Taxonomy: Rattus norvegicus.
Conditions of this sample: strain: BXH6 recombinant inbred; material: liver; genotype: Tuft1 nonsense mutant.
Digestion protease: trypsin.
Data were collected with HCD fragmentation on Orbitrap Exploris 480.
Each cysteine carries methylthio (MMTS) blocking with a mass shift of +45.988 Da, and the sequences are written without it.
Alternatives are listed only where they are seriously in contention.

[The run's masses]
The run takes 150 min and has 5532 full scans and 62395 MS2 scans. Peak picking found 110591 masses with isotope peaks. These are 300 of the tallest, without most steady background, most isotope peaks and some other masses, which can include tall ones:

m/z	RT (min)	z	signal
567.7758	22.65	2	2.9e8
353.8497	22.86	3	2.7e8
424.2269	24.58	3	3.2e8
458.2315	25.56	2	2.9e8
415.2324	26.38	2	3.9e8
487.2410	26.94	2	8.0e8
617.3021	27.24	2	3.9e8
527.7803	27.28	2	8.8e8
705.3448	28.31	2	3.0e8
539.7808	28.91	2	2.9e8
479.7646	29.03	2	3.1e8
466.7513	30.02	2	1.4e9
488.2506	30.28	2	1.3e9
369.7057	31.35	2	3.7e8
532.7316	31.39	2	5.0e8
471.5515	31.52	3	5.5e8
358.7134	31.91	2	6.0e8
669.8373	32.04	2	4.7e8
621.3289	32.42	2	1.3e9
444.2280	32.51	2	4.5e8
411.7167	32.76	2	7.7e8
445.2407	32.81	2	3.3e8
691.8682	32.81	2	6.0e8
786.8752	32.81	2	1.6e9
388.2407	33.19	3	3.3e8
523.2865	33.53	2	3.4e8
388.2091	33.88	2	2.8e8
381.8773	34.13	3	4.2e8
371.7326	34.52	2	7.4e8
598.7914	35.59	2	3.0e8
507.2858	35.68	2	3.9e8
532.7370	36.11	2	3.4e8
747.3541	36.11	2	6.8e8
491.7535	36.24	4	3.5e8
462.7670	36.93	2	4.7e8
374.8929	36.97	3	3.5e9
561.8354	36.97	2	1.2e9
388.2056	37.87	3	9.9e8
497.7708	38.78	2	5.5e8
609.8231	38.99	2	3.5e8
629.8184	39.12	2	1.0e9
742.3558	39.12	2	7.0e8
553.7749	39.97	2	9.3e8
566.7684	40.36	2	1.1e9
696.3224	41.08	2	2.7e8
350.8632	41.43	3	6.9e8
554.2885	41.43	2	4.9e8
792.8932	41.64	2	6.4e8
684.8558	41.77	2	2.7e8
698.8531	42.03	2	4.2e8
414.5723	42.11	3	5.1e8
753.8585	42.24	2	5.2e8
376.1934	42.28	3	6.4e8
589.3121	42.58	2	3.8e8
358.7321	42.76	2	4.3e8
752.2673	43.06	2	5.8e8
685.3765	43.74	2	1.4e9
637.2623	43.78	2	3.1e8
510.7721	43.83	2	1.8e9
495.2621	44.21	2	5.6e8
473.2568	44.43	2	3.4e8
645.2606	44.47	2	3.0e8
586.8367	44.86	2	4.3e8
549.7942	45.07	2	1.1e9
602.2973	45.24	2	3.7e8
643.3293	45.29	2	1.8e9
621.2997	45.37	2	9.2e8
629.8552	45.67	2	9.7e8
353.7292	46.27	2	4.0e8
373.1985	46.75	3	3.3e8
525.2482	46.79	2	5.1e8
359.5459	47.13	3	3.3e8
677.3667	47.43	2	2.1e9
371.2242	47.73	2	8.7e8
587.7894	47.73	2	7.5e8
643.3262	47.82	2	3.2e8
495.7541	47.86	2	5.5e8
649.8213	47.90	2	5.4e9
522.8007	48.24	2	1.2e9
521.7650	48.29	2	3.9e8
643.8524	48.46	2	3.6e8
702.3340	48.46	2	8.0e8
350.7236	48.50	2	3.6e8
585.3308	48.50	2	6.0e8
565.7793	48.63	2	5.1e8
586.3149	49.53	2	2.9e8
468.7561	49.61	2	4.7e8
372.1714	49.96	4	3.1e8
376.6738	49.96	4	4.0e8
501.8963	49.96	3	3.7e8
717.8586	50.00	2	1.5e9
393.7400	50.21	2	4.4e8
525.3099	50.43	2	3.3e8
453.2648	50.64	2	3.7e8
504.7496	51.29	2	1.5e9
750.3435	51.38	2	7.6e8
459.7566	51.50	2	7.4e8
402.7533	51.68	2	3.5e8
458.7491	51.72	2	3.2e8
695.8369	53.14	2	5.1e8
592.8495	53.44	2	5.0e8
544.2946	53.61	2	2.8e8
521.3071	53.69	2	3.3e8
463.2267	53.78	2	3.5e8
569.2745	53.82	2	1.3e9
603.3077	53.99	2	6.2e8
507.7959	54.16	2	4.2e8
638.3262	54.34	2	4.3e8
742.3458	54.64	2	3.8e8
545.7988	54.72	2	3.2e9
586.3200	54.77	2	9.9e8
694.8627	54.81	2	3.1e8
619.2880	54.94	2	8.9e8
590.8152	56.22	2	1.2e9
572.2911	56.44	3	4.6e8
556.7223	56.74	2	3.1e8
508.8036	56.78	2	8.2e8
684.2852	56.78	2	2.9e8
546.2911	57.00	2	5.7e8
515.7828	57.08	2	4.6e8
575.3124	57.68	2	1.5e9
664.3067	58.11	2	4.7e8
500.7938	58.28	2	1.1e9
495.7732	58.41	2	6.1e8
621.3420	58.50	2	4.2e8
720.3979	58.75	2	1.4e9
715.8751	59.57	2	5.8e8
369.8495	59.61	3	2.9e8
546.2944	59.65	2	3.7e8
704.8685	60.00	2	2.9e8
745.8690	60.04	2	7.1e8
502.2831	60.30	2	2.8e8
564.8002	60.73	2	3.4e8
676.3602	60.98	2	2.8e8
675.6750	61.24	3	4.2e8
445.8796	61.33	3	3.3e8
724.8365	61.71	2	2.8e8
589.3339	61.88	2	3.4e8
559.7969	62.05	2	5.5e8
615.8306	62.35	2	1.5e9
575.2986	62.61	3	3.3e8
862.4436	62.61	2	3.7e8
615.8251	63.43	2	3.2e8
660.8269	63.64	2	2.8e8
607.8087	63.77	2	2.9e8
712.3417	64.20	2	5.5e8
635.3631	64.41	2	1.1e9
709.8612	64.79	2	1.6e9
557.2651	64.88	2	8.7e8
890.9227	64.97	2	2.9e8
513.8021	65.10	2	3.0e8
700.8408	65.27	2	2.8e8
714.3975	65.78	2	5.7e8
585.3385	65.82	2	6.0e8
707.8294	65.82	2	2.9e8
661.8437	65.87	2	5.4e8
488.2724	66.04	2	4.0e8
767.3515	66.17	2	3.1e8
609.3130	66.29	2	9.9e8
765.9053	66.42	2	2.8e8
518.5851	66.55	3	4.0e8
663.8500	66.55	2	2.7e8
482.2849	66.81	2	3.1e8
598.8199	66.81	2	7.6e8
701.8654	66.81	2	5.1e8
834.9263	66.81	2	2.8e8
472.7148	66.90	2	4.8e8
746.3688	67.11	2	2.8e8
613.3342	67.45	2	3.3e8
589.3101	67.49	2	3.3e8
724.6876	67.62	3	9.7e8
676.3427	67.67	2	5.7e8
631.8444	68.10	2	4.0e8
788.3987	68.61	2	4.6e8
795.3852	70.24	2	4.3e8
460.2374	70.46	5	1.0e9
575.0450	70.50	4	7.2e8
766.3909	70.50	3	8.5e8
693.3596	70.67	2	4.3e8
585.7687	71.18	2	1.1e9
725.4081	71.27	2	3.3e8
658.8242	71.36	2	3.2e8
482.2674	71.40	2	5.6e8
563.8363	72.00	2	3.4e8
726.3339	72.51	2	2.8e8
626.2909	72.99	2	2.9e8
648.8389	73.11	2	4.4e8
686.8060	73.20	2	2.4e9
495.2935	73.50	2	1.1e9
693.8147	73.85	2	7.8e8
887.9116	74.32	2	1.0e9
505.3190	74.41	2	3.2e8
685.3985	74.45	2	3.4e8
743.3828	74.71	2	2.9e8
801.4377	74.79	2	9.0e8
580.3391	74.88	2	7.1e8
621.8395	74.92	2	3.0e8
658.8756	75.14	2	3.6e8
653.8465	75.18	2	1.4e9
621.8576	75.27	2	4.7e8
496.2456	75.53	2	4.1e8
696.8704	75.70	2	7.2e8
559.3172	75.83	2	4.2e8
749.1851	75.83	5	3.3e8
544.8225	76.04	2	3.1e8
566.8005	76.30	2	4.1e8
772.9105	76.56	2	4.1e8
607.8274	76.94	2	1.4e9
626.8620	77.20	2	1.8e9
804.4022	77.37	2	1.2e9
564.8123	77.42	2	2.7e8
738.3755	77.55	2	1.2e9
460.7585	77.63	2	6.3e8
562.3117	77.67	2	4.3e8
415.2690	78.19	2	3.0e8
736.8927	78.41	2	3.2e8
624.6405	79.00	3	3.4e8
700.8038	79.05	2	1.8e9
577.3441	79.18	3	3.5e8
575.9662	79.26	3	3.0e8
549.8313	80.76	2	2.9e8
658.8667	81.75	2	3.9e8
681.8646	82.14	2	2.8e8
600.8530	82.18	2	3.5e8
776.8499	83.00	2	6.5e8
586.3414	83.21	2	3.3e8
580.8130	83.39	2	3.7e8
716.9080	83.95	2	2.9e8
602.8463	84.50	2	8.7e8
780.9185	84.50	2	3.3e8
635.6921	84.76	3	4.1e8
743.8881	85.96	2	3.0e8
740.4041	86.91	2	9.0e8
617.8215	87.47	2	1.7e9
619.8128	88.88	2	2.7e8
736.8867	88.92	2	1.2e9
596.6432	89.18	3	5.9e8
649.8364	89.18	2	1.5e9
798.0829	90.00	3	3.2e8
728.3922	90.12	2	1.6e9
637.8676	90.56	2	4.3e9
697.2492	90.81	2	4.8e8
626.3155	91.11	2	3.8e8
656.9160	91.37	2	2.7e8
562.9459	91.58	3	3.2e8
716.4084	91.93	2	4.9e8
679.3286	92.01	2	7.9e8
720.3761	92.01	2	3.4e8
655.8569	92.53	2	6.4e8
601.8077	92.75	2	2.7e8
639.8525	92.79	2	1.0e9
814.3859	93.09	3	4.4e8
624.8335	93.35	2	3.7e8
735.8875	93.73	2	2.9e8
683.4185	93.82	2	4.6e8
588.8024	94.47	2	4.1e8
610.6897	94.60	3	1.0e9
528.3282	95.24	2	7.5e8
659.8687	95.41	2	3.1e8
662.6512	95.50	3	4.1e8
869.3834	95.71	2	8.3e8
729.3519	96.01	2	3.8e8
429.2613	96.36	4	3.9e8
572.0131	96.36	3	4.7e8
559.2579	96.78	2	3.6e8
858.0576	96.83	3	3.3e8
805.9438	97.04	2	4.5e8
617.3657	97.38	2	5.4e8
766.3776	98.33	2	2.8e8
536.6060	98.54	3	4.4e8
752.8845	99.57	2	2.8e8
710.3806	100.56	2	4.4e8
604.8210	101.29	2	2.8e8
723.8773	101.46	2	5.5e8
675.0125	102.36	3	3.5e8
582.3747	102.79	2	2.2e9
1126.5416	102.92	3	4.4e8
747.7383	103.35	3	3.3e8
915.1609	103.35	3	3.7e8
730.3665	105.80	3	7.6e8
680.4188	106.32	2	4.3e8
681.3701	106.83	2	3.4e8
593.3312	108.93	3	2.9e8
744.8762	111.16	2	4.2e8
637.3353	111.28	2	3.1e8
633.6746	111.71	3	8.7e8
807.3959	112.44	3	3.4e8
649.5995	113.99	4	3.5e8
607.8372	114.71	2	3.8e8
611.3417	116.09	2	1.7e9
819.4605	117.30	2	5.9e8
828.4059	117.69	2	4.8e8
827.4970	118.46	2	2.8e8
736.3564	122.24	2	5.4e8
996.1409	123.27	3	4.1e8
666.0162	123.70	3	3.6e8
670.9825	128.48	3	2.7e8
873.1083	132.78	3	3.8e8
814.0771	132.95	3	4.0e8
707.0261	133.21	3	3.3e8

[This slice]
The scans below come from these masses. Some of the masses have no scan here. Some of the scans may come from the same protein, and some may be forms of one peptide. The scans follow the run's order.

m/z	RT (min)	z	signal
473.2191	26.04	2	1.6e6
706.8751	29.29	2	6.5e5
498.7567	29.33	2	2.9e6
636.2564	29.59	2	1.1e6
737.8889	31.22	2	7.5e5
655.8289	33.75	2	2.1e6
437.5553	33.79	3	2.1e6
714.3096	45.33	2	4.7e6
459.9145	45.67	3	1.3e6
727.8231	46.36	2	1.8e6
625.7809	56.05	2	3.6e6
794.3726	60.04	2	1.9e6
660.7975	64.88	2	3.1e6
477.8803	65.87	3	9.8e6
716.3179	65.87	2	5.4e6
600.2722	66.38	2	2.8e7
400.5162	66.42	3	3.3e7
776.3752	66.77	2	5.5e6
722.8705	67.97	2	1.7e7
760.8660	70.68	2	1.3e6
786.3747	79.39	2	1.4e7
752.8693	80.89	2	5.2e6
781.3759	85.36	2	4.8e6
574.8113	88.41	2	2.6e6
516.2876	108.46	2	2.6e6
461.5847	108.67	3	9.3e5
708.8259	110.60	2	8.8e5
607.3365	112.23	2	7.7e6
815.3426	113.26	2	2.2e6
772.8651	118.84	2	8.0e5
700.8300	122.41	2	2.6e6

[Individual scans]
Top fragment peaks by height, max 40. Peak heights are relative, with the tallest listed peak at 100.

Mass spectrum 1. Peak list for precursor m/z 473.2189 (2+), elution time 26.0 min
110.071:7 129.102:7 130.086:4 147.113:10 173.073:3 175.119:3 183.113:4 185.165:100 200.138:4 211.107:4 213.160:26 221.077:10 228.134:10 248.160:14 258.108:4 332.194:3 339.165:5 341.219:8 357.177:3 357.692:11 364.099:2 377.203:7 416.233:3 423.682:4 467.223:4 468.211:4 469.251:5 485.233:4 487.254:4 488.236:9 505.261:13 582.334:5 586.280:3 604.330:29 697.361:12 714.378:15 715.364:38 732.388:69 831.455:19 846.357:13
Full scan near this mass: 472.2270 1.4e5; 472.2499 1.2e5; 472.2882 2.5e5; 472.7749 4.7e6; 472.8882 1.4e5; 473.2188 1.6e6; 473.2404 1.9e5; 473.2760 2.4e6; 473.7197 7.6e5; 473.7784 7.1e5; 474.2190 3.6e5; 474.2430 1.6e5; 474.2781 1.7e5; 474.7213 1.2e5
Assignments:
y1: 147.113
y3: 332.194
y4: 469.251
y5: 582.334
y6: 697.361
y7: 846.357
y7++: 423.682
b3: 364.099
y1-H2O: 129.102
y1-NH3: 130.086
a2: 221.077
immonium H: 110.071
Top candidate: VCDLHQGK
How sure: 99%
Could also be: n/a
Probably co-isolated: LVQVQETK [z=2] - b2 213.160, y2 248.160, b3 341.219, y3 377.203, y4 505.261, y5 604.330, y6 732.388, y7 831.455

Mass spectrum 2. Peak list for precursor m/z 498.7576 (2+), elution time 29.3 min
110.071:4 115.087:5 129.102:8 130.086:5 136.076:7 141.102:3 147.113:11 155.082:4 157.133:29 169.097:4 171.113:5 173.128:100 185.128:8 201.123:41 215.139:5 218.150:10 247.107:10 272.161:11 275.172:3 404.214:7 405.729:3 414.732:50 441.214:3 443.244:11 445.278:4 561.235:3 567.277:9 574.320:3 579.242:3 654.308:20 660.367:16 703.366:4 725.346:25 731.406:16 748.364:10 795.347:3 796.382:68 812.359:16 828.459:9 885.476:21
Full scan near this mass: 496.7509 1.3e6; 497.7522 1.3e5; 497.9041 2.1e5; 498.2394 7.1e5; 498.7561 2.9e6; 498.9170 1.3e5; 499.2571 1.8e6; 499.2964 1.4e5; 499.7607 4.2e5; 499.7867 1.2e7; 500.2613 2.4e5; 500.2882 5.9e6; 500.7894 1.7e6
Assignments:
y1: 147.113
y2: 218.150
y4: 404.214
y5: 567.277
y6: 654.308
y7: 725.346
y8: 796.382
b2: 201.123
b3: 272.161
y1-H2O: 129.102
y1-NH3: 130.086
a2: 173.128
LA-CO internal: 157.133
LA internal: 185.128
immonium Y: 136.076
Top candidate: SLAASYGEAK
How sure: 99%
Could also be: n/a

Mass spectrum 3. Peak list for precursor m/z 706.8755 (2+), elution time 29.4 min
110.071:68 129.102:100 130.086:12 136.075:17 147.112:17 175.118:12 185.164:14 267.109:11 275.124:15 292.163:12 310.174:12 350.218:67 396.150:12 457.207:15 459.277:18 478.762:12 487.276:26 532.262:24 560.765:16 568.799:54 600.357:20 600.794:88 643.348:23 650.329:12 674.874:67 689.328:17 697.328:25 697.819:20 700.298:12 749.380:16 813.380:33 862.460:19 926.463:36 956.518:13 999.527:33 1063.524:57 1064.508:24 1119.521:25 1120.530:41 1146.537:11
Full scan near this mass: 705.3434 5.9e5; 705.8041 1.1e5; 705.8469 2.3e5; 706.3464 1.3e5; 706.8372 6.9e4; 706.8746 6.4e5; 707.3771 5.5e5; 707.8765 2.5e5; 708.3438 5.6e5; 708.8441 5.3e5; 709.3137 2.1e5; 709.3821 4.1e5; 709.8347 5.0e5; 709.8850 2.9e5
Assignments:
y1: 147.112
y2: 310.174
y3: 457.207
y5: 700.298
y6: 813.380
y7: 926.463
y8: 1063.524
y8++: 532.262
y9++: 600.794
y10++: 650.329
b3: 350.218
b4: 487.276
b5: 600.357
b8: 956.518
b8++: 478.762
y1-H2O: 129.102
y1-NH3: 130.086
y2-H2O: 292.163
y6-CH4SO: 749.380
y7-CH4SO: 862.460
y8-CH4SO: 999.527
y9-CH4SO++: 568.799
a2: 185.164
parent-CH4SO++: 674.874
HH internal: 275.124
immonium H: 110.071
immonium Y: 136.075
Top candidate: LVHHILQDM[Oxidation]YK
How sure: 99%
Could also be: n/a

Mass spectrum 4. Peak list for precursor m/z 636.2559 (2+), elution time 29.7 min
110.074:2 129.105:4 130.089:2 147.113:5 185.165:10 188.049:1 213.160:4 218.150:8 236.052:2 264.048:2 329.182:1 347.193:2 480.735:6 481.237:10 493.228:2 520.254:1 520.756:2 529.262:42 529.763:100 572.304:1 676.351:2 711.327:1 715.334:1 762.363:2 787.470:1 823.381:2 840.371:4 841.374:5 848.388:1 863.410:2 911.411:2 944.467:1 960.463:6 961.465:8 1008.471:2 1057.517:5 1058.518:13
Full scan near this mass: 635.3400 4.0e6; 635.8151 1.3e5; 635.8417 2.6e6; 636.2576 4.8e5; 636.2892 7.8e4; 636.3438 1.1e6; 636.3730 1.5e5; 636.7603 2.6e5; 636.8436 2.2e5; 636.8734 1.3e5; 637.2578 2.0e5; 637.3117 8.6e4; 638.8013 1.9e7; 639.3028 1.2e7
Assignments:
y1: 147.113
y2: 218.150
y3: 347.193
y6: 676.351
y7: 823.381
y9: 1008.471
b2: 264.048
y1-NH3: 130.089
y3-H2O: 329.182
y9-CH4SO: 944.467
a2: 236.052
Top candidate: NCGQM[Oxidation]SEIEAK
How sure: 90%
Could also be: n/a
Probably co-isolated: VIPPTGQTEEAK [z=2] - b2 213.160, y7 762.363, y8 863.410, y9 960.463, y10 1057.517

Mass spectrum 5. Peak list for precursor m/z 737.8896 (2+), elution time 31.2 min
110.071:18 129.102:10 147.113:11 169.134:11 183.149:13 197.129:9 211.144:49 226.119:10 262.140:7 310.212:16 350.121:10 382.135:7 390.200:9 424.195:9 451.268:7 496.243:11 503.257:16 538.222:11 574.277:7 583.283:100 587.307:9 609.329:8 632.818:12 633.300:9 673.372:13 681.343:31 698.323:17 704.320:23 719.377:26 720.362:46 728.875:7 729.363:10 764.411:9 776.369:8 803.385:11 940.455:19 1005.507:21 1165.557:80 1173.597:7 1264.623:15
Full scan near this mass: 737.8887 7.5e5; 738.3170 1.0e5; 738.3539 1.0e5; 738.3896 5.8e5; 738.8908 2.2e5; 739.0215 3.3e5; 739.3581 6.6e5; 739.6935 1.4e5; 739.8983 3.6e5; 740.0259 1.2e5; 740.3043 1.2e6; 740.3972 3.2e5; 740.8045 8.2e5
Assignments:
y1: 147.113
y2: 262.140
y3: 390.200
y6: 704.320
y7: 803.385
y8: 940.455
y10: 1165.557
y10++: 583.283
y11: 1264.623
y11++: 632.818
y12++: 681.343
b2: 211.144
b3: 310.212
y1-H2O: 129.102
y10-H2O++: 574.277
a2: 183.149
parent-H2O++: 728.875
PV-CO internal: 169.134
PV internal: 197.129
PQ internal: 226.119
immonium H: 110.071
Top candidate: IPVPQHVAQDQDK
How sure: 99%
Could also be: n/a

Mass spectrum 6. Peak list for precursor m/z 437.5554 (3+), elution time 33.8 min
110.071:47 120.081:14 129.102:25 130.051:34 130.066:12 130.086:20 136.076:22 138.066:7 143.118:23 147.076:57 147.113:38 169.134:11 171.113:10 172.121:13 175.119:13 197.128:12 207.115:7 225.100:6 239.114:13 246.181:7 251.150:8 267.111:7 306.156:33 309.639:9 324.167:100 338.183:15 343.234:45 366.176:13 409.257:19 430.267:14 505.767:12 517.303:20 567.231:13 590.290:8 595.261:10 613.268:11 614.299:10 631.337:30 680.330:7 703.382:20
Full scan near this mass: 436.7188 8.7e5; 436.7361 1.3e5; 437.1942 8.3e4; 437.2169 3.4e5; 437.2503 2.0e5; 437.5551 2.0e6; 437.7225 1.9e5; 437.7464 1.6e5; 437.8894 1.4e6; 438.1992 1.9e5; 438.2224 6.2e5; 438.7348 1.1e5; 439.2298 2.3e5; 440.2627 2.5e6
Assignments:
y1: 147.113
y2: 246.181
y3: 343.234
y3++: 172.121
y4: 430.267
y5: 517.303
y6: 631.337
y9++: 505.767
b4: 567.231
y1-H2O: 129.102
y1-NH3: 130.086
y10-NH3++: 590.290
immonium H: 110.071
Top candidate: NWHEINSSPVK
How sure: 99%
Could also be: n/a

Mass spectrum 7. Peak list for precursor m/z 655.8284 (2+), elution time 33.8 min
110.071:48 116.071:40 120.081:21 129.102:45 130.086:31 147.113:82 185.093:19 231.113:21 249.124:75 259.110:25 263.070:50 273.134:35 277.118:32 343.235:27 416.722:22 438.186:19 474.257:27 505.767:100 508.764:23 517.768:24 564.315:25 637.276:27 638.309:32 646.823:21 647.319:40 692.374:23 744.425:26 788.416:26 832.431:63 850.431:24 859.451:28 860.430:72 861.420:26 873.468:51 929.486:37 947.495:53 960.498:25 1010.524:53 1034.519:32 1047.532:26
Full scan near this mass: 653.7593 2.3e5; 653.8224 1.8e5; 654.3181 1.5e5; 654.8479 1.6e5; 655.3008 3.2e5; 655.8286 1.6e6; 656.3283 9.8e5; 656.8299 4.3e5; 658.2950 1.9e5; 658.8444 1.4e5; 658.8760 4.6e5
Same neutral mass as scan 6, in a different charge state and at about the same time. Recurring here: that scan's y1, y3 and y9++.
Assignments:
y1: 147.113
y3: 343.235
y7: 744.425
y8: 873.468
y9: 1010.524
y9++: 505.767
b3: 438.186
y1-H2O: 129.102
y1-NH3: 130.086
a2: 273.134
parent-H2O++: 646.823
parent-NH3++: 647.319
immonium H: 110.071
Top candidate: NWHEINSSPVK
How sure: 99%
Could also be: n/a

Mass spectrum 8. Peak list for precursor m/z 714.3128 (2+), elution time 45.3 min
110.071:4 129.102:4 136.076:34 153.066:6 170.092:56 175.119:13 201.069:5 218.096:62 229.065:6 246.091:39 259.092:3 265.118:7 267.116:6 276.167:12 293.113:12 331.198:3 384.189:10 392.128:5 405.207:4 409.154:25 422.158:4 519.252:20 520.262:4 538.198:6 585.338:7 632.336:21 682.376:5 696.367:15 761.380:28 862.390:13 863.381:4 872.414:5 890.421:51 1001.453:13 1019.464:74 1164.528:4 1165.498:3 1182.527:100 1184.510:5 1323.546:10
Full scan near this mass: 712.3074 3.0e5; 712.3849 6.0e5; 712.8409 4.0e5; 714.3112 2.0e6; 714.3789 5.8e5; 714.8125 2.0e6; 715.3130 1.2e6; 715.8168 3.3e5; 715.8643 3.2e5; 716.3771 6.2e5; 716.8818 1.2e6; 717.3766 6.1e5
Assignments:
y1: 175.119
y2: 276.167
y3: 405.207
y4: 519.252
y5: 632.336
y6: 761.380
y7: 890.421
y8: 1019.464
y9: 1182.527
b2: 246.091
b3: 409.154
b4: 538.198
y7-H2O: 872.414
y8-H2O: 1001.453
y9-NH3: 1165.498
b2-NH3: 229.065
b3-NH3: 392.128
a2: 218.096
EE internal: 259.092
YE-CO internal: 265.118
YE internal: 293.113
YEE internal: 422.158
immonium Y: 136.076
Top candidate: NMYEEEINETR
How sure: 99%
Could also be: n/a

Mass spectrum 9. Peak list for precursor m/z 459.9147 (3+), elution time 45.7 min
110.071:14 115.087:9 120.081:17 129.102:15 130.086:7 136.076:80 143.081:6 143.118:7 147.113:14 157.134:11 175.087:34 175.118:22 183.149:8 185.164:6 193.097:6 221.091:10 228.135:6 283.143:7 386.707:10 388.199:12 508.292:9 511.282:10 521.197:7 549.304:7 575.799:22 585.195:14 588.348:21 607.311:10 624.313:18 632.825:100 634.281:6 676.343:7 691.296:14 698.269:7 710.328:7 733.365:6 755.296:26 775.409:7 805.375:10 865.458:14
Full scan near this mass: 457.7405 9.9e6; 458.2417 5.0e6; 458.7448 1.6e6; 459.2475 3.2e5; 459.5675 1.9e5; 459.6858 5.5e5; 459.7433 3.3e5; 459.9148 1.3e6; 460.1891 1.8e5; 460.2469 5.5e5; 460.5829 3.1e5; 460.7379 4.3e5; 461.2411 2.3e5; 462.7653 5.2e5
Assignments:
y1: 175.118
y4: 508.292
y7: 865.458
y8++: 511.282
y9++: 575.799
y10++: 632.825
b2: 228.135
y10-NH3++: 624.313
immonium Y: 136.076
Top candidate: INERPPYYLGR
How sure: 99%
Could also be: n/a

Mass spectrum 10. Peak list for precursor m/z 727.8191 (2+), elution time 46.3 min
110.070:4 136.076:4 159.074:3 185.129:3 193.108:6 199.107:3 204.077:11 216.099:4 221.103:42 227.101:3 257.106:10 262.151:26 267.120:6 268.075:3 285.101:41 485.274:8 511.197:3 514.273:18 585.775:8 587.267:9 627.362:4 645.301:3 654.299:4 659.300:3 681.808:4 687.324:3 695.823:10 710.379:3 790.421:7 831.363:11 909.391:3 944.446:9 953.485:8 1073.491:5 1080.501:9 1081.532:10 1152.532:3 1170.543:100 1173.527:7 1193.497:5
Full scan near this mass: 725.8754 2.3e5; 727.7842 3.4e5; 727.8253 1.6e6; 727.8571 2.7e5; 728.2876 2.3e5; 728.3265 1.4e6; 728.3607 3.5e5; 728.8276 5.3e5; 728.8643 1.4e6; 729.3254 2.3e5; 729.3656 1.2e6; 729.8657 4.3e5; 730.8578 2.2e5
Assignments:
y2: 262.151
y7: 831.363
y8: 944.446
y9: 1073.491
y10: 1170.543
y10++: 585.775
y11++: 654.299
b2: 285.101
b4: 511.197
b10: 1193.497
y10-H2O: 1152.532
y11-H2O++: 645.301
b2-CH4SO: 221.103
a2: 257.106
parent-CH4SO++: 695.823
PE-CO internal: 199.107
PE internal: 227.101
immonium H: 110.070
immonium Y: 136.076
Top candidate: M[Oxidation]HPELGSFYDSR
How sure: 90%
Could also be: n/a

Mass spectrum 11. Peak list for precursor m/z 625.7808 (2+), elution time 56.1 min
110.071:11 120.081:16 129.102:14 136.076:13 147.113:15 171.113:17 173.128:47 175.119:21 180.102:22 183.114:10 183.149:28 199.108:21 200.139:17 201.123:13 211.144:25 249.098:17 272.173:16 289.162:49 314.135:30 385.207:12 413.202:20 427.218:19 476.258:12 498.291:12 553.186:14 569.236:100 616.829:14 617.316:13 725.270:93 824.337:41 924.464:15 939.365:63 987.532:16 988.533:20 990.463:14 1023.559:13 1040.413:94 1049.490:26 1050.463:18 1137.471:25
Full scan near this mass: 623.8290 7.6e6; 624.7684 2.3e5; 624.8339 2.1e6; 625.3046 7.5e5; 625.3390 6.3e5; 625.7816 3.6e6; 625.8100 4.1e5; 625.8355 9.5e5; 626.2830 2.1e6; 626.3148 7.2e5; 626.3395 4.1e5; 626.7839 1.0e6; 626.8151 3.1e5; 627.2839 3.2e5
Assignments:
y1: 175.119
y2: 289.162
y4: 553.186
y6: 725.270
y7: 824.337
y8: 939.365
y9: 1040.413
y10: 1137.471
y10++: 569.236
b2: 211.144
b4: 427.218
a2: 183.149
PT-CO internal: 171.113
VT-CO internal: 173.128
VT-H2O internal: 183.114
PT internal: 199.108
VT internal: 201.123
PTD internal: 314.135
PTDV internal: 413.202
Top candidate: LPTDVTACDNR
How sure: 99%
Could also be: n/a

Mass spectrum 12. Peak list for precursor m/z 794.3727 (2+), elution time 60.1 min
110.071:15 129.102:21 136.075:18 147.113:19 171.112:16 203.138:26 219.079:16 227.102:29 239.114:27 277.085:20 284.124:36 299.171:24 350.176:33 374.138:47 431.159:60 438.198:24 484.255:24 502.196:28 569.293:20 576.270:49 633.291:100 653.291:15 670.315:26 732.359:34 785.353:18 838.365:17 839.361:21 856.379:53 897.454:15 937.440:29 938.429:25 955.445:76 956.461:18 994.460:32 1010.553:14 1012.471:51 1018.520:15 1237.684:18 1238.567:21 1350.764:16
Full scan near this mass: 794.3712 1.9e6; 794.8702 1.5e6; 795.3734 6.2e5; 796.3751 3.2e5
Assignments:
y2: 203.138
y3: 350.176
y5: 576.270
y6: 633.291
y7: 732.359
b2: 171.112
b3: 299.171
b5: 484.255
b7: 670.315
b9: 856.379
b10: 955.445
b11: 1012.471
b13: 1238.567
y6-CH4SO: 569.293
b7-NH3: 653.291
b9-H2O: 838.365
b9-NH3: 839.361
b10-H2O: 937.440
b10-NH3: 938.429
b11-H2O: 994.460
parent-H2O++: 785.353
M[Oxidation]A internal: 219.079
PE internal: 227.102
EM[Oxidation] internal: 277.085
GPE internal: 284.124
PEM[Oxidation] internal: 374.138
GPEM[Oxidation] internal: 431.159
Top candidate: VAQGQGEGEVGPEM[Oxidation]AL
How sure: 99%
Could also be: n/a

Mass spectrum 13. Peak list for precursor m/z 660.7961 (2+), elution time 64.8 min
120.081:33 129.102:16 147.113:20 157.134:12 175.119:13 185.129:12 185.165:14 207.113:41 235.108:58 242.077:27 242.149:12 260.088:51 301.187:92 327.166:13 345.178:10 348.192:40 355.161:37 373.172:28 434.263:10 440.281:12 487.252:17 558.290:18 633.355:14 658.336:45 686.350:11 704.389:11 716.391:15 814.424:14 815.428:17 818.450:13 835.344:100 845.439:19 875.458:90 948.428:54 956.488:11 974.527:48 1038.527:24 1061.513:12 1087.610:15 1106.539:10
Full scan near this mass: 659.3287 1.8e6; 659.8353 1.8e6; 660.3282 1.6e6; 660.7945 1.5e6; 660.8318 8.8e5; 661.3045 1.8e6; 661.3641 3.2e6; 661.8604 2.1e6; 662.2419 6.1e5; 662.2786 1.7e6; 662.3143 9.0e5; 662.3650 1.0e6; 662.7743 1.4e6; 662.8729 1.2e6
Assignments:
y1: 147.113
y3: 301.187
y5: 487.252
y6: 558.290
y7: 686.350
y8: 835.344
y9: 948.428
y10: 1061.513
b3: 260.088
b4: 373.172
y1-H2O: 129.102
b3-H2O: 242.077
b4-H2O: 355.161
a4: 345.178
Top candidate: DGSLICQAGEPGK
How sure: 90%
Could also be: n/a
Probably co-isolated: SFLVGNAAQSLSK [z=2] - b2 235.108, b3 348.192, y4 434.263, y6 633.355, y7 704.389, y9 875.458, y10 974.527, y11 1087.610

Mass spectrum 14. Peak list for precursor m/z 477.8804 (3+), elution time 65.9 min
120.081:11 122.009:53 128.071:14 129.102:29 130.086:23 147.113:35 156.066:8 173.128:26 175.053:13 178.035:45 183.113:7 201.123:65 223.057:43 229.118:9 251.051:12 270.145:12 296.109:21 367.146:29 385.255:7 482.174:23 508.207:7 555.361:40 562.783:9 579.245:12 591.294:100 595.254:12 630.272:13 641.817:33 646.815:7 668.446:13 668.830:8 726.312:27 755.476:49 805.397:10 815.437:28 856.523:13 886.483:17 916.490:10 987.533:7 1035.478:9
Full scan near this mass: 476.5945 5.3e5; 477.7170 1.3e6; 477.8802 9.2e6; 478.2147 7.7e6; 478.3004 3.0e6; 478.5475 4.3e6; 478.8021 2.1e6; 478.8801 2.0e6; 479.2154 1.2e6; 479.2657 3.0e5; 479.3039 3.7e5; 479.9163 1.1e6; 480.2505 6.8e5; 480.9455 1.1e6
Assignments:
y1: 147.113
y2: 296.109
y3: 367.146
y4: 482.174
y5: 595.254
y7: 805.397
y9++: 562.783
y10++: 591.294
y11++: 641.817
b2: 251.051
y1-H2O: 129.102
y1-NH3: 130.086
a1: 122.009
a2: 223.057
ID-CO internal: 201.123
ID internal: 229.118
Top candidate: CTGYRPIIDACK
How sure: 99%
Could also be: n/a

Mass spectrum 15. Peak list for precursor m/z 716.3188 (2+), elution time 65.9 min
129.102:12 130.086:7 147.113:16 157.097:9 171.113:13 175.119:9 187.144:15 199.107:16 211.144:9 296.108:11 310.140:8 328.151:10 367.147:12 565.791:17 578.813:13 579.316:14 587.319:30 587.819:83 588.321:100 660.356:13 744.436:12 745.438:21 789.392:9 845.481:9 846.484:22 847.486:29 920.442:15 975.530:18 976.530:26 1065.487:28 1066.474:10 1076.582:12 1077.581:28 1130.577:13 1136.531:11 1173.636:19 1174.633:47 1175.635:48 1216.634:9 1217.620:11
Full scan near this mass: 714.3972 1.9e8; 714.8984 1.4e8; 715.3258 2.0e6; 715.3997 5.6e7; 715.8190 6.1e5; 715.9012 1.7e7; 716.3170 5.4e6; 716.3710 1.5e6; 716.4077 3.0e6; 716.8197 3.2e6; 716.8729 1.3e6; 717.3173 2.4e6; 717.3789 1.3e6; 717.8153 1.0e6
Same neutral mass as scan 14, at another charge and at about the same time. Recurring here: scan 14's y1, y2 and y3.
Assignments:
y1: 147.113
y2: 296.108
y3: 367.147
b9: 1065.487
b10: 1136.531
y1-H2O: 129.102
y1-NH3: 130.086
Top candidate: CTGYRPIIDACK
How sure: 90%
Could also be: n/a

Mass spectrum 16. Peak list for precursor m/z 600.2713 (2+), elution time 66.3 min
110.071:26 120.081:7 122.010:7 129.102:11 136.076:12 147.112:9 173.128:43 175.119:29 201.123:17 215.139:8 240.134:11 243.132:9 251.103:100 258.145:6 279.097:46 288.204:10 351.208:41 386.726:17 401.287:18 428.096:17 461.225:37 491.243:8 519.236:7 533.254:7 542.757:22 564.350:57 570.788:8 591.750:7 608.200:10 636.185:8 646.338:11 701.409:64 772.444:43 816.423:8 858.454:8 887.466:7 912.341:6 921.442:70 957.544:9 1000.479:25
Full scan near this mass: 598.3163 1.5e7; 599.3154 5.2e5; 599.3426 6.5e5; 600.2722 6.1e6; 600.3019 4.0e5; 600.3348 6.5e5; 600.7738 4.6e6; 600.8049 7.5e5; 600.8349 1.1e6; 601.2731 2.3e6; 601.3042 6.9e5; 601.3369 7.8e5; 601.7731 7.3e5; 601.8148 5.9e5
Assignments:
y1: 175.119
y2: 288.204
y3: 401.287
y4: 564.350
y5: 701.409
y5++: 351.208
y6: 772.444
y6++: 386.726
y7: 921.442
y7++: 461.225
y8++: 542.757
b2: 279.097
b3: 428.096
b5: 636.185
b7: 912.341
a2: 251.103
a5: 608.200
immonium H: 110.071
immonium Y: 136.076
Top candidate: DYCAHYLIR
How sure: 99%
Could also be: n/a

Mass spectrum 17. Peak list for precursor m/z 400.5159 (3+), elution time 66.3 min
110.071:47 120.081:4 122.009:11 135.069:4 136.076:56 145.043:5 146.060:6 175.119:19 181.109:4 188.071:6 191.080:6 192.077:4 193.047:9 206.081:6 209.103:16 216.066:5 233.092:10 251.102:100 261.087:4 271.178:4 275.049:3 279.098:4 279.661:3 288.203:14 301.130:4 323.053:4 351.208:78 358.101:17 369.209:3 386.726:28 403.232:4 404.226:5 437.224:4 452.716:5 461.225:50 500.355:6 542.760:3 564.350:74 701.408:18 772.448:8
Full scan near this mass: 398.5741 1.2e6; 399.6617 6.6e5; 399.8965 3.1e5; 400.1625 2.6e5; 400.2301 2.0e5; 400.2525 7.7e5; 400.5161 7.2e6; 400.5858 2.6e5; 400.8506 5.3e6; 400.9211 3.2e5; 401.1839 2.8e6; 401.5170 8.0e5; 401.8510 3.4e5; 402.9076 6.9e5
Same neutral mass as scan 16, at another charge and at about the same time. Shared peaks include that scan's y2, y4, y5, y5++, y6, y6++, y7++ and y8++.
Assignments:
y1: 175.119
y2: 288.203
y4: 564.350
y5: 701.408
y5++: 351.208
y6: 772.448
y6++: 386.726
y7++: 461.225
y8++: 542.760
b2: 279.098
y2-NH3: 271.178
y7-NH3++: 452.716
b2-H2O: 261.087
a2: 251.102
AH-CO internal: 181.109
AH internal: 209.103
HY internal: 301.130
CAH internal: 358.101
immonium H: 110.071
immonium Y: 136.076
Top candidate: DYCAHYLIR
How sure: 99%
Could also be: n/a

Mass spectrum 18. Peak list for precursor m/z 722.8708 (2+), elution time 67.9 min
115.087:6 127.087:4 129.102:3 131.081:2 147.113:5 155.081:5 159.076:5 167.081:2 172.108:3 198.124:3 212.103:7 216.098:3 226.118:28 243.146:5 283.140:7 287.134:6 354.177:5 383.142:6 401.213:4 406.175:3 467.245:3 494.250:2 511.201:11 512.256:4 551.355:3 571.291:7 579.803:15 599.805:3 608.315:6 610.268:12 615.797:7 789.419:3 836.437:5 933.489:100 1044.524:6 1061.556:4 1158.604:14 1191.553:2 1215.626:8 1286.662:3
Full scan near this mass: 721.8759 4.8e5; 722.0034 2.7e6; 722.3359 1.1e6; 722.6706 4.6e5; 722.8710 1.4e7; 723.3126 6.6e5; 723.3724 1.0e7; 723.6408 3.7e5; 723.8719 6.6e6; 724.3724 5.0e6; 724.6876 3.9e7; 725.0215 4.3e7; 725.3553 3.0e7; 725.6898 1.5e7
Assignments:
y1: 147.113
y3: 383.142
y4: 511.201
y5: 610.268
y7: 836.437
y8: 933.489
y8++: 467.245
y9: 1061.556
y10: 1158.604
y10++: 579.803
y11: 1215.626
y11++: 608.315
y12: 1286.662
b2: 159.076
b4: 287.134
y1-H2O: 129.102
y9-NH3: 1044.524
y10-NH3++: 571.291
y11-NH3++: 599.805
b3-H2O: 212.103
a2: 131.081
GP-CO internal: 127.087
GP internal: 155.081
PQ-CO internal: 198.124
QS internal: 216.098
PQ internal: 226.118
GPQ internal: 283.140
AGPQ internal: 354.177
PLLVQ internal: 551.355
Top candidate: ASAGPQPLLVQSCK
How sure: 99%
Could also be: n/a

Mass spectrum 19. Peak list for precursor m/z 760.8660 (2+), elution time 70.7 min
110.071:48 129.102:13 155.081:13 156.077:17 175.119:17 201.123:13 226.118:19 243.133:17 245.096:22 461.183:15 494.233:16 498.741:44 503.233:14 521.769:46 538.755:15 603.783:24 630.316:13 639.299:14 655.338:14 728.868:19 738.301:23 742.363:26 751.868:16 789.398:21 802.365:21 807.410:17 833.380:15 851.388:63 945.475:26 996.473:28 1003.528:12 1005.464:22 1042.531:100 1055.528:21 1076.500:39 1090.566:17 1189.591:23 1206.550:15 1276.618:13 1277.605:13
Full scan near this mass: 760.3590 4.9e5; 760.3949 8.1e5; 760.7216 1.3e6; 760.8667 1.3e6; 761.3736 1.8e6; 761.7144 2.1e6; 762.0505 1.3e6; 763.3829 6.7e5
Assignments:
y1: 175.119
y8: 945.475
y9: 1042.531
y9++: 521.769
y10: 1189.591
y11: 1276.618
b2: 245.096
y11-NH3++: 630.316
b4-H2O: 461.183
parent-CH4SO++: 728.868
parent-H2O++: 751.868
Top candidate: M[Oxidation]PSFPPNYGLPER
How sure: 90%
Could also be: n/a

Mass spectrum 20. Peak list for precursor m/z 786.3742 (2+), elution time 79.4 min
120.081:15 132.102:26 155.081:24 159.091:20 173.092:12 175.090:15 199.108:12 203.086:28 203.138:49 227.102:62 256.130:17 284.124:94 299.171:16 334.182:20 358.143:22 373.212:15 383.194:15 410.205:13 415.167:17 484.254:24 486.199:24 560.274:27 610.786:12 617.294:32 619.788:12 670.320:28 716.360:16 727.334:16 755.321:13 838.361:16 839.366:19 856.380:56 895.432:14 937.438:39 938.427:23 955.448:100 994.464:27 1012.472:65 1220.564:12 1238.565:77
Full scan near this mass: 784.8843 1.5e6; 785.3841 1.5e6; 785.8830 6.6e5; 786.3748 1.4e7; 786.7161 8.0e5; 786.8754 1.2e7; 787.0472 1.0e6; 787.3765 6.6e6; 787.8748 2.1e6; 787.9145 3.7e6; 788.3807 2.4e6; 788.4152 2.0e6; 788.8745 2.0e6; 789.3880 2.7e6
Relative to scan 12, this peptide measures about 16.00 Da lighter. The peaks in common include scan 12's b3, b5, b7, b9, b10, b11, b13 and y2. Moved by the same mass: scan 12's y3 to 334.182, y5 to 560.274, y6 to 617.294, y7 to 716.360.
Assignments:
y1: 132.102
y2: 203.138
y3: 334.182
y5: 560.274
y6: 617.294
y7: 716.360
b3: 299.171
b5: 484.254
b7: 670.320
b8: 727.334
b9: 856.380
b10: 955.448
b11: 1012.472
b13: 1238.565
b9-H2O: 838.361
b9-NH3: 839.366
b10-H2O: 937.438
b10-NH3: 938.427
b11-H2O: 994.464
b13-H2O: 1220.564
GP internal: 155.081
MA-CO internal: 175.090
PE-CO internal: 199.108
MA internal: 203.086
PE internal: 227.102
GPE internal: 284.124
PEM internal: 358.143
EVGP internal: 383.194
GPEM internal: 415.167
Top candidate: VAQGQGEGEVGPEMAL
How sure: 99%
Could also be: n/a

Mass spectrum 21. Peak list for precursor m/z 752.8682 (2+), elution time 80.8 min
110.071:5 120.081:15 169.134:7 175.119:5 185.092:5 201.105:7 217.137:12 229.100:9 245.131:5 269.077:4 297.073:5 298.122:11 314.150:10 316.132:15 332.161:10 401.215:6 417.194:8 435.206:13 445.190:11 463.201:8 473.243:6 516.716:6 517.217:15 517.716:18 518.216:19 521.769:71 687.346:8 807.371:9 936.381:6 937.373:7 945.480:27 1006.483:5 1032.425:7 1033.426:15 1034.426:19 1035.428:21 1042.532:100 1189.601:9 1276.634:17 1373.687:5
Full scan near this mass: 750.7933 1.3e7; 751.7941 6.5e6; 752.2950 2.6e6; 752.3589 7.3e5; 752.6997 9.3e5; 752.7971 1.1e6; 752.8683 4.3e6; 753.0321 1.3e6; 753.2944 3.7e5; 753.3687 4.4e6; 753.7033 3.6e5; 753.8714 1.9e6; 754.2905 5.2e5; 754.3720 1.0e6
Relative to scan 19, the neutral mass is about 16.00 Da lighter. Shared peaks include that scan's y1, y8, y9, y9++, y10 and y11. Moved by the same mass: that scan's b2 to 229.100.
Assignments:
y1: 175.119
y3: 401.215
y8: 945.480
y8++: 473.243
y9: 1042.532
y9++: 521.769
y10: 1189.601
y11: 1276.634
y12: 1373.687
y12++: 687.346
b2: 229.100
b3: 316.132
b4: 463.201
b3-H2O: 298.122
b4-H2O: 445.190
a2: 201.105
a4: 435.206
PS internal: 185.092
FP internal: 245.131
PSF-H2O internal: 314.150
PSF internal: 332.161
immonium F: 120.081
Top candidate: MPSFPPNYGLPER
How sure: 99%
Could also be: n/a

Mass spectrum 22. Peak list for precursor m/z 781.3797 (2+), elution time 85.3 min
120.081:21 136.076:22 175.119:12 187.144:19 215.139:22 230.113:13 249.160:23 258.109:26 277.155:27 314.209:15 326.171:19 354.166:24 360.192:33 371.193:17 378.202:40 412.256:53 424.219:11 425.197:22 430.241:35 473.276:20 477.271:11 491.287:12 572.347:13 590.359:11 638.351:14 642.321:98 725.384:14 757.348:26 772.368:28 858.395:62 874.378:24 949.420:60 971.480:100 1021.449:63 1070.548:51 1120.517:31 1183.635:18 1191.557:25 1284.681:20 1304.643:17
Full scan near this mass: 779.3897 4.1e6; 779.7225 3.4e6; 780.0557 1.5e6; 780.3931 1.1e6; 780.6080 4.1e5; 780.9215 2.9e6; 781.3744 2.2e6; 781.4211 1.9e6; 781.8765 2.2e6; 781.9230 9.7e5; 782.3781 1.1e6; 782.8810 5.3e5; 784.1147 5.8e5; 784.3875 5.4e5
Assignments:
y4: 412.256
y6: 638.351
y7: 725.384
y8: 874.378
y10: 1120.517
y11: 1191.557
y12: 1304.643
b2: 258.109
b3: 371.193
b9: 1021.449
b3-NH3: 354.166
b4-H2O: 424.219
a2: 230.113
parent-H2O++: 772.368
immonium F: 120.081
Top candidate: QELAVFCSPEPPAK
How sure: 99%
Could also be: n/a

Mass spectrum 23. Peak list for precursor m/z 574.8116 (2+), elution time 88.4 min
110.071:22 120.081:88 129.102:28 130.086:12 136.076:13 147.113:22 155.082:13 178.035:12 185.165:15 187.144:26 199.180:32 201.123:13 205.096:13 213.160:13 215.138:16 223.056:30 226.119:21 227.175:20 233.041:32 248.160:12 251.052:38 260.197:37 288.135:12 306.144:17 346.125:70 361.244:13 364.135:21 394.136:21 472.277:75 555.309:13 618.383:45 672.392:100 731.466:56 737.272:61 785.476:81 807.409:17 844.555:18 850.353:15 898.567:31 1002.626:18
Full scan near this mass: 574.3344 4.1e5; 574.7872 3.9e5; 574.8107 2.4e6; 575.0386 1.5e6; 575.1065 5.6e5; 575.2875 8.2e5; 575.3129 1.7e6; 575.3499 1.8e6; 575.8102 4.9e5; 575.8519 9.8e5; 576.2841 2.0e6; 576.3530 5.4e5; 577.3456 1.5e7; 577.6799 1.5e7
Assignments:
y1: 147.113
y2: 260.197
y4: 472.277
y6: 672.392
y7: 785.476
y8: 898.567
b2: 251.052
b3: 364.135
y1-H2O: 129.102
y1-NH3: 130.086
y5-H2O: 555.309
b2-H2O: 233.041
b3-H2O: 346.125
a2: 223.056
LV-CO internal: 185.165
TL-CO internal: 187.144
LL-CO internal: 199.180
VT internal: 201.123
LV internal: 213.160
TL internal: 215.138
LL internal: 227.175
Top candidate: CTLLVTPDLK
How sure: 99%
Could also be: n/a
Probably co-isolated: FGTLLSAVITK [z=2] - b2 205.096, y2 248.160, b3 306.144, y3 361.244, y6 618.383, y7 731.466, y8 844.555, y10 1002.626

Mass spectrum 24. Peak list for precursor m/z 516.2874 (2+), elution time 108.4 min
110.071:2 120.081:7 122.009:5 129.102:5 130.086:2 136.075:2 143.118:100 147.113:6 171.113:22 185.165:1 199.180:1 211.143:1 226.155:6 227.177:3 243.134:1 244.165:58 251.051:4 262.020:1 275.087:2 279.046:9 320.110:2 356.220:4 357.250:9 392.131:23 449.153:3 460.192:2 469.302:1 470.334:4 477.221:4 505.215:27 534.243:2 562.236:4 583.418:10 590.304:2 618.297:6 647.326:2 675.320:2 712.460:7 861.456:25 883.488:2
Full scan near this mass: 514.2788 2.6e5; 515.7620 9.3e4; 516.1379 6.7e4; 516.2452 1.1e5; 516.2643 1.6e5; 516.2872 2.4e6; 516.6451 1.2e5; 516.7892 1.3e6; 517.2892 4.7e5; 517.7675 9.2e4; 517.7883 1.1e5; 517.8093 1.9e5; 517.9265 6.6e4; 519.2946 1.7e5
Assignments:
y1: 147.113
y2: 244.165
y3: 357.250
y4: 470.334
y5: 583.418
y6: 712.460
y7: 861.456
b2: 171.113
b3: 320.110
b4: 449.153
b5: 562.236
b6: 675.320
y1-H2O: 129.102
y1-NH3: 130.086
y2-H2O: 226.155
a2: 143.118
a5: 534.243
a6: 647.326
LL-CO internal: 199.180
IP internal: 211.143
LL internal: 227.177
EL internal: 243.134
CE-CO internal: 251.051
CE internal: 279.046
ELL internal: 356.220
ICE internal: 392.131
ELLI internal: 469.302
ICEL internal: 505.215
Top candidate: GICELLIPK
How sure: 99%
Could also be: n/a

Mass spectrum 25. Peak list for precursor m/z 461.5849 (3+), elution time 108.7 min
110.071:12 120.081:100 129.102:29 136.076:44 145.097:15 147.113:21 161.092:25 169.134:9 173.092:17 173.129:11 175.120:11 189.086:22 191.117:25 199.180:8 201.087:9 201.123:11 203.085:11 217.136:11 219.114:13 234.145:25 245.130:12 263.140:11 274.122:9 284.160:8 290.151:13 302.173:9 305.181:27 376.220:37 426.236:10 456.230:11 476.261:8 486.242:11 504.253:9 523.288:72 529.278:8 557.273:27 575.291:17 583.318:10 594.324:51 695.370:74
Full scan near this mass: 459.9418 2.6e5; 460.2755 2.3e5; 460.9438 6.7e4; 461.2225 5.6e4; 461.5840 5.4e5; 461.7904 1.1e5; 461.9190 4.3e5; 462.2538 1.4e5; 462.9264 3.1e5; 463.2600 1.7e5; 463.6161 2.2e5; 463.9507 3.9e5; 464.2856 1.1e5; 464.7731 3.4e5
Assignments:
y1: 147.113
y2: 234.145
y3: 305.181
y4: 376.220
y5: 523.288
y6: 594.324
y7: 695.370
b2: 189.086
b3: 302.173
b5: 504.253
b6: 575.291
y1-H2O: 129.102
b3-H2O: 284.160
b5-H2O: 486.242
b6-H2O: 557.273
a2: 161.092
TA-CO internal: 145.097
TA internal: 173.092
SI-CO internal: 173.129
AF-CO internal: 191.117
SI internal: 201.123
MA internal: 203.085
IM-CO internal: 217.136
AF internal: 219.114
IM internal: 245.130
MAA internal: 274.122
AFA internal: 290.151
immonium F: 120.081
Top candidate: TSIMAAITAFAASK
How sure: 99%
Could also be: n/a

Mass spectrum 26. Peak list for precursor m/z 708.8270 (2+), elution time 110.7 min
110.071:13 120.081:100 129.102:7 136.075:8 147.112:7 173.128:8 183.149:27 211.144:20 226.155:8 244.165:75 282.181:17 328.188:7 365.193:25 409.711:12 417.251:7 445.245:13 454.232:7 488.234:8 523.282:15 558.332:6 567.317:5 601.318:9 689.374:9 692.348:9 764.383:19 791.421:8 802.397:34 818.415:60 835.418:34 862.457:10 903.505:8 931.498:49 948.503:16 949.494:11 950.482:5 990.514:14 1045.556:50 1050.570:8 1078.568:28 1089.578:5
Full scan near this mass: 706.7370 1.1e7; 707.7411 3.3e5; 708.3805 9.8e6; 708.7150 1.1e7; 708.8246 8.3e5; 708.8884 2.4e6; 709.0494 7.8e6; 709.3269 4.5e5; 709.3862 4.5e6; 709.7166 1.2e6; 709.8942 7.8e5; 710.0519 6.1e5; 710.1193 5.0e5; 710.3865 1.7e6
Assignments:
a2: 173.128
Top candidate: TVTDM[Oxidation]LMTICAR
How sure: 40%
Could also be: TVTDMLM[Oxidation]TICAR (20%)

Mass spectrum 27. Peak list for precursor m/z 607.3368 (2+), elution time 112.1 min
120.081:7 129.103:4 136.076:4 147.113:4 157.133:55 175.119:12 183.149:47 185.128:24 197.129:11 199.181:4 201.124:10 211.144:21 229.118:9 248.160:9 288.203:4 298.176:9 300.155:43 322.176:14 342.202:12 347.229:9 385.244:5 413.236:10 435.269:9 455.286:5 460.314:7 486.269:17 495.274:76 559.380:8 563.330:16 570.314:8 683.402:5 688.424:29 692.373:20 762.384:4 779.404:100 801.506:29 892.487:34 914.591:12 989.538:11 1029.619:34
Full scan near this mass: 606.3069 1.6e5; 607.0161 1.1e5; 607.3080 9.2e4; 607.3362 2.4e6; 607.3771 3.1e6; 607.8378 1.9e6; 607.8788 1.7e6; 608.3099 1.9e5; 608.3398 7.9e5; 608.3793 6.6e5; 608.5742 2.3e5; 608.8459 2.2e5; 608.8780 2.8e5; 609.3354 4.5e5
Assignments:
y1: 175.119
y2: 288.203
y3: 435.269
y4: 563.330
y5: 692.373
y7: 892.487
y8: 989.538
y8++: 495.274
b3: 322.176
y6-NH3: 762.384
y8-H2O++: 486.269
a2: 197.129
IP-CO internal: 183.149
LS internal: 201.124
IP internal: 211.144
PLS internal: 298.176
immonium F: 120.081
Top candidate: [Gln->pyro-Glu]-QIPLSEQFLR
How sure: 99%
Could also be: n/a
Probably co-isolated: ALDLIEVLVTK [z=2] - y1 147.113, b2 185.128, y2 248.160, b3 300.155, y3 347.229, b4 413.236, y4 460.314, y5 559.380, y6 688.424, y7 801.506, y8 914.591, y9 1029.619

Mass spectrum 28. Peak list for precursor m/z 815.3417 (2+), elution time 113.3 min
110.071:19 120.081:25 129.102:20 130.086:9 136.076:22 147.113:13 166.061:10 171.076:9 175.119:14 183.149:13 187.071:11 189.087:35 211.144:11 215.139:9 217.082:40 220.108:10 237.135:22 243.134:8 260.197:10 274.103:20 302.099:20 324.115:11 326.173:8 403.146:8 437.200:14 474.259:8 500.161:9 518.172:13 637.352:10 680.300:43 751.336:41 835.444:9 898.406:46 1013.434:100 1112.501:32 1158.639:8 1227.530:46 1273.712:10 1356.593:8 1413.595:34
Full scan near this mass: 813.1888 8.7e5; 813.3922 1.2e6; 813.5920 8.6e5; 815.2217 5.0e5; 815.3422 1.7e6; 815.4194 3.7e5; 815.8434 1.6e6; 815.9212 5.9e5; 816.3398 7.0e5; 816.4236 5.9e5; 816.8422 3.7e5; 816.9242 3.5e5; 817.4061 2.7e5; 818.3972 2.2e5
Assignments:
y1: 175.119
y2: 324.115
y3: 437.200
y5: 680.300
y6: 751.336
y7: 898.406
y8: 1013.434
y9: 1112.501
y10: 1227.530
y12: 1413.595
b2: 217.082
b3: 274.103
b4: 403.146
b5: 518.172
b5-H2O: 500.161
a2: 189.087
EG internal: 187.071
GED internal: 302.099
immonium F: 120.081
Top candidate: SEGEDVDFAGWLCR
How sure: 99%
Could also be: n/a

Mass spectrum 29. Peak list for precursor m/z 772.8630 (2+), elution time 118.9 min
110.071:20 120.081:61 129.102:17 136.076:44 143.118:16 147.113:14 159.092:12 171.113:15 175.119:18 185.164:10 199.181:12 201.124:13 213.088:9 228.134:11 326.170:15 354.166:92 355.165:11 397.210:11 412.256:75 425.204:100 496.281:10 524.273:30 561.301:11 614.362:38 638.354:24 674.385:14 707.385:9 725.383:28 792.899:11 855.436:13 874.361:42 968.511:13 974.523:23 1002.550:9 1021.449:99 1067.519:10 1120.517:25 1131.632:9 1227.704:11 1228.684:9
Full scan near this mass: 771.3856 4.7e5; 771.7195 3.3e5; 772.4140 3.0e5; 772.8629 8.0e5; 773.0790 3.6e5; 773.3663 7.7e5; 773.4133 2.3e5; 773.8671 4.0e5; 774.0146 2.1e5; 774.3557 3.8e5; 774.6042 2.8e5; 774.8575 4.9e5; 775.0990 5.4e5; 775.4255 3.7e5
Compared with scan 22, the neutral mass is about 17.03 Da lighter. Shared peaks include scan 22's y4, y6, y7 and y10. Shifted by that mass: that scan's b3 to 354.166.
Assignments:
y1: 147.113
y4: 412.256
y6: 638.354
y7: 725.383
y9: 1021.449
y10: 1120.517
b3: 354.166
b4: 425.204
b5: 524.273
y1-H2O: 129.102
y2-NH3: 201.124
a2: 213.088
a3: 326.170
a4: 397.210
a5: 496.281
AV-CO internal: 143.118
AV internal: 171.113
immonium F: 120.081
Top candidate: [Gln->pyro-Glu]-QELAVFCSPEPPAK
How sure: 99%
Could also be: n/a

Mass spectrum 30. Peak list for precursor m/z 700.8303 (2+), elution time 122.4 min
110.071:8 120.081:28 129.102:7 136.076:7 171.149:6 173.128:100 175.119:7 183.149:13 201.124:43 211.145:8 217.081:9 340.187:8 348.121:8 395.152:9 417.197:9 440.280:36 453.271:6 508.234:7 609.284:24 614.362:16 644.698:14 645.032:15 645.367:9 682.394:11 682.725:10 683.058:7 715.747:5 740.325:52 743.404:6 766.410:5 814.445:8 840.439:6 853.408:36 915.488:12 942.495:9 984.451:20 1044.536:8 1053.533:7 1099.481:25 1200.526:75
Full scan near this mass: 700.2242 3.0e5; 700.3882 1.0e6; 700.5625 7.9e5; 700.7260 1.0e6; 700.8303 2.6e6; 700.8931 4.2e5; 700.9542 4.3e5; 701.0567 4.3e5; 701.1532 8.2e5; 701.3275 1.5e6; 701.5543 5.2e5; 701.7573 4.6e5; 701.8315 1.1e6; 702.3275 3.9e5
Assignments:
y1: 175.119
y3: 395.152
y4: 508.234
y5: 609.284
y6: 740.325
y7: 853.408
y8: 984.451
y9: 1099.481
y10: 1200.526
b2: 201.124
b4: 417.197
a2: 173.128
TD internal: 217.081
TDM internal: 348.121
Top candidate: TVTDMLMTICAR
How sure: 99%
Could also be: n/a

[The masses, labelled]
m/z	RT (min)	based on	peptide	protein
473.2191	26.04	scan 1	VCDLHQGK	Myom2
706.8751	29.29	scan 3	LVHHILQDM[Oxidation]YK	THUMP domain containing 1 (A0ABK0LET2)
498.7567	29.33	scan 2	SLAASYGEAK	Myom2
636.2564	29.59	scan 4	NCGQM[Oxidation]SEIEAK	Tln1
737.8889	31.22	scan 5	IPVPQHVAQDQDK	Lars2
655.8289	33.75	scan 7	NWHEINSSPVK	Myom2
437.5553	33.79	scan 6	NWHEINSSPVK	Myom2
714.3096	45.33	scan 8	NMYEEEINETR	Lmnb1
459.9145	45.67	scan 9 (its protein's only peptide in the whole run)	INERPPYYLGR	Dus3l (rests on one peptide)
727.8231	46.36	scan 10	M[Oxidation]HPELGSFYDSR	Fga
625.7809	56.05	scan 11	LPTDVTACDNR	Nudcd1
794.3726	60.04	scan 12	VAQGQGEGEVGPEM[Oxidation]AL	Ndufb7
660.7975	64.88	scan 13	DGSLICQAGEPGK	Myom2
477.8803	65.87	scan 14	CTGYRPIIDACK	Aox1
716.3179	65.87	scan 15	CTGYRPIIDACK	Aox1
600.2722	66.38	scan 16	DYCAHYLIR	Ndufb7
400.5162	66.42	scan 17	DYCAHYLIR	Ndufb7
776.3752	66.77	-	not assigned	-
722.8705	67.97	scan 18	ASAGPQPLLVQSCK	Tln1
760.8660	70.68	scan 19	M[Oxidation]PSFPPNYGLPER	Ndufb7
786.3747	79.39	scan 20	VAQGQGEGEVGPEMAL	Ndufb7
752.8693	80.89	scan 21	MPSFPPNYGLPER	Ndufb7
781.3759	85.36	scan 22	QELAVFCSPEPPAK	Tln1
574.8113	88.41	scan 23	CTLLVTPDLK	Myom2
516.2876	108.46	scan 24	GICELLIPK	Myom2
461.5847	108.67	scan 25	TSIMAAITAFAASK	Aox1
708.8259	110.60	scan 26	TVTDM[Oxidation]LMTICAR (only a guess)	Tln1, if the peptide is right
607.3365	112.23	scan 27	[Gln->pyro-Glu]-QIPLSEQFLR	Aox1
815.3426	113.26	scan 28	SEGEDVDFAGWLCR	Map2k2
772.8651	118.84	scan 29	[Gln->pyro-Glu]-QELAVFCSPEPPAK	Tln1
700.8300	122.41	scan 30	TVTDMLMTICAR	Tln1

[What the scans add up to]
- Scans 1, 2, 6, 7, 13, 23 and 24: 6 peptides of Myomesin 2 (Myom2, A0A8I6AC90). These scans cover residues 150-159, 249-261, 358-367, 815-825, 933-940 and 1241-1249 of its 1523 residues.
- Scans 4, 18, 22, 29 and 30: 4 peptides of Talin 1 (Tln1, G3V852). These scans cover residues 107-118, 285-295, 993-1006 and 2204-2217 of its 2590 residues. Scan 26 may belong here too.
- Scans 12, 16, 17, 19, 20 and 21: 3 peptides of NADH dehydrogenase [ubiquinone] 1 beta subcomplex subunit 7 (Ndufb7, D3ZLT1). These scans cover residues 22-34, 57-65 and 122-137 of its 137 residues.
- Scans 14, 15, 25 and 27: 3 peptides of Aldehyde oxidase 1 (Aox1, Q9Z0U5). These scans cover residues 150-161, 388-397 and 809-822 of its 1333 residues.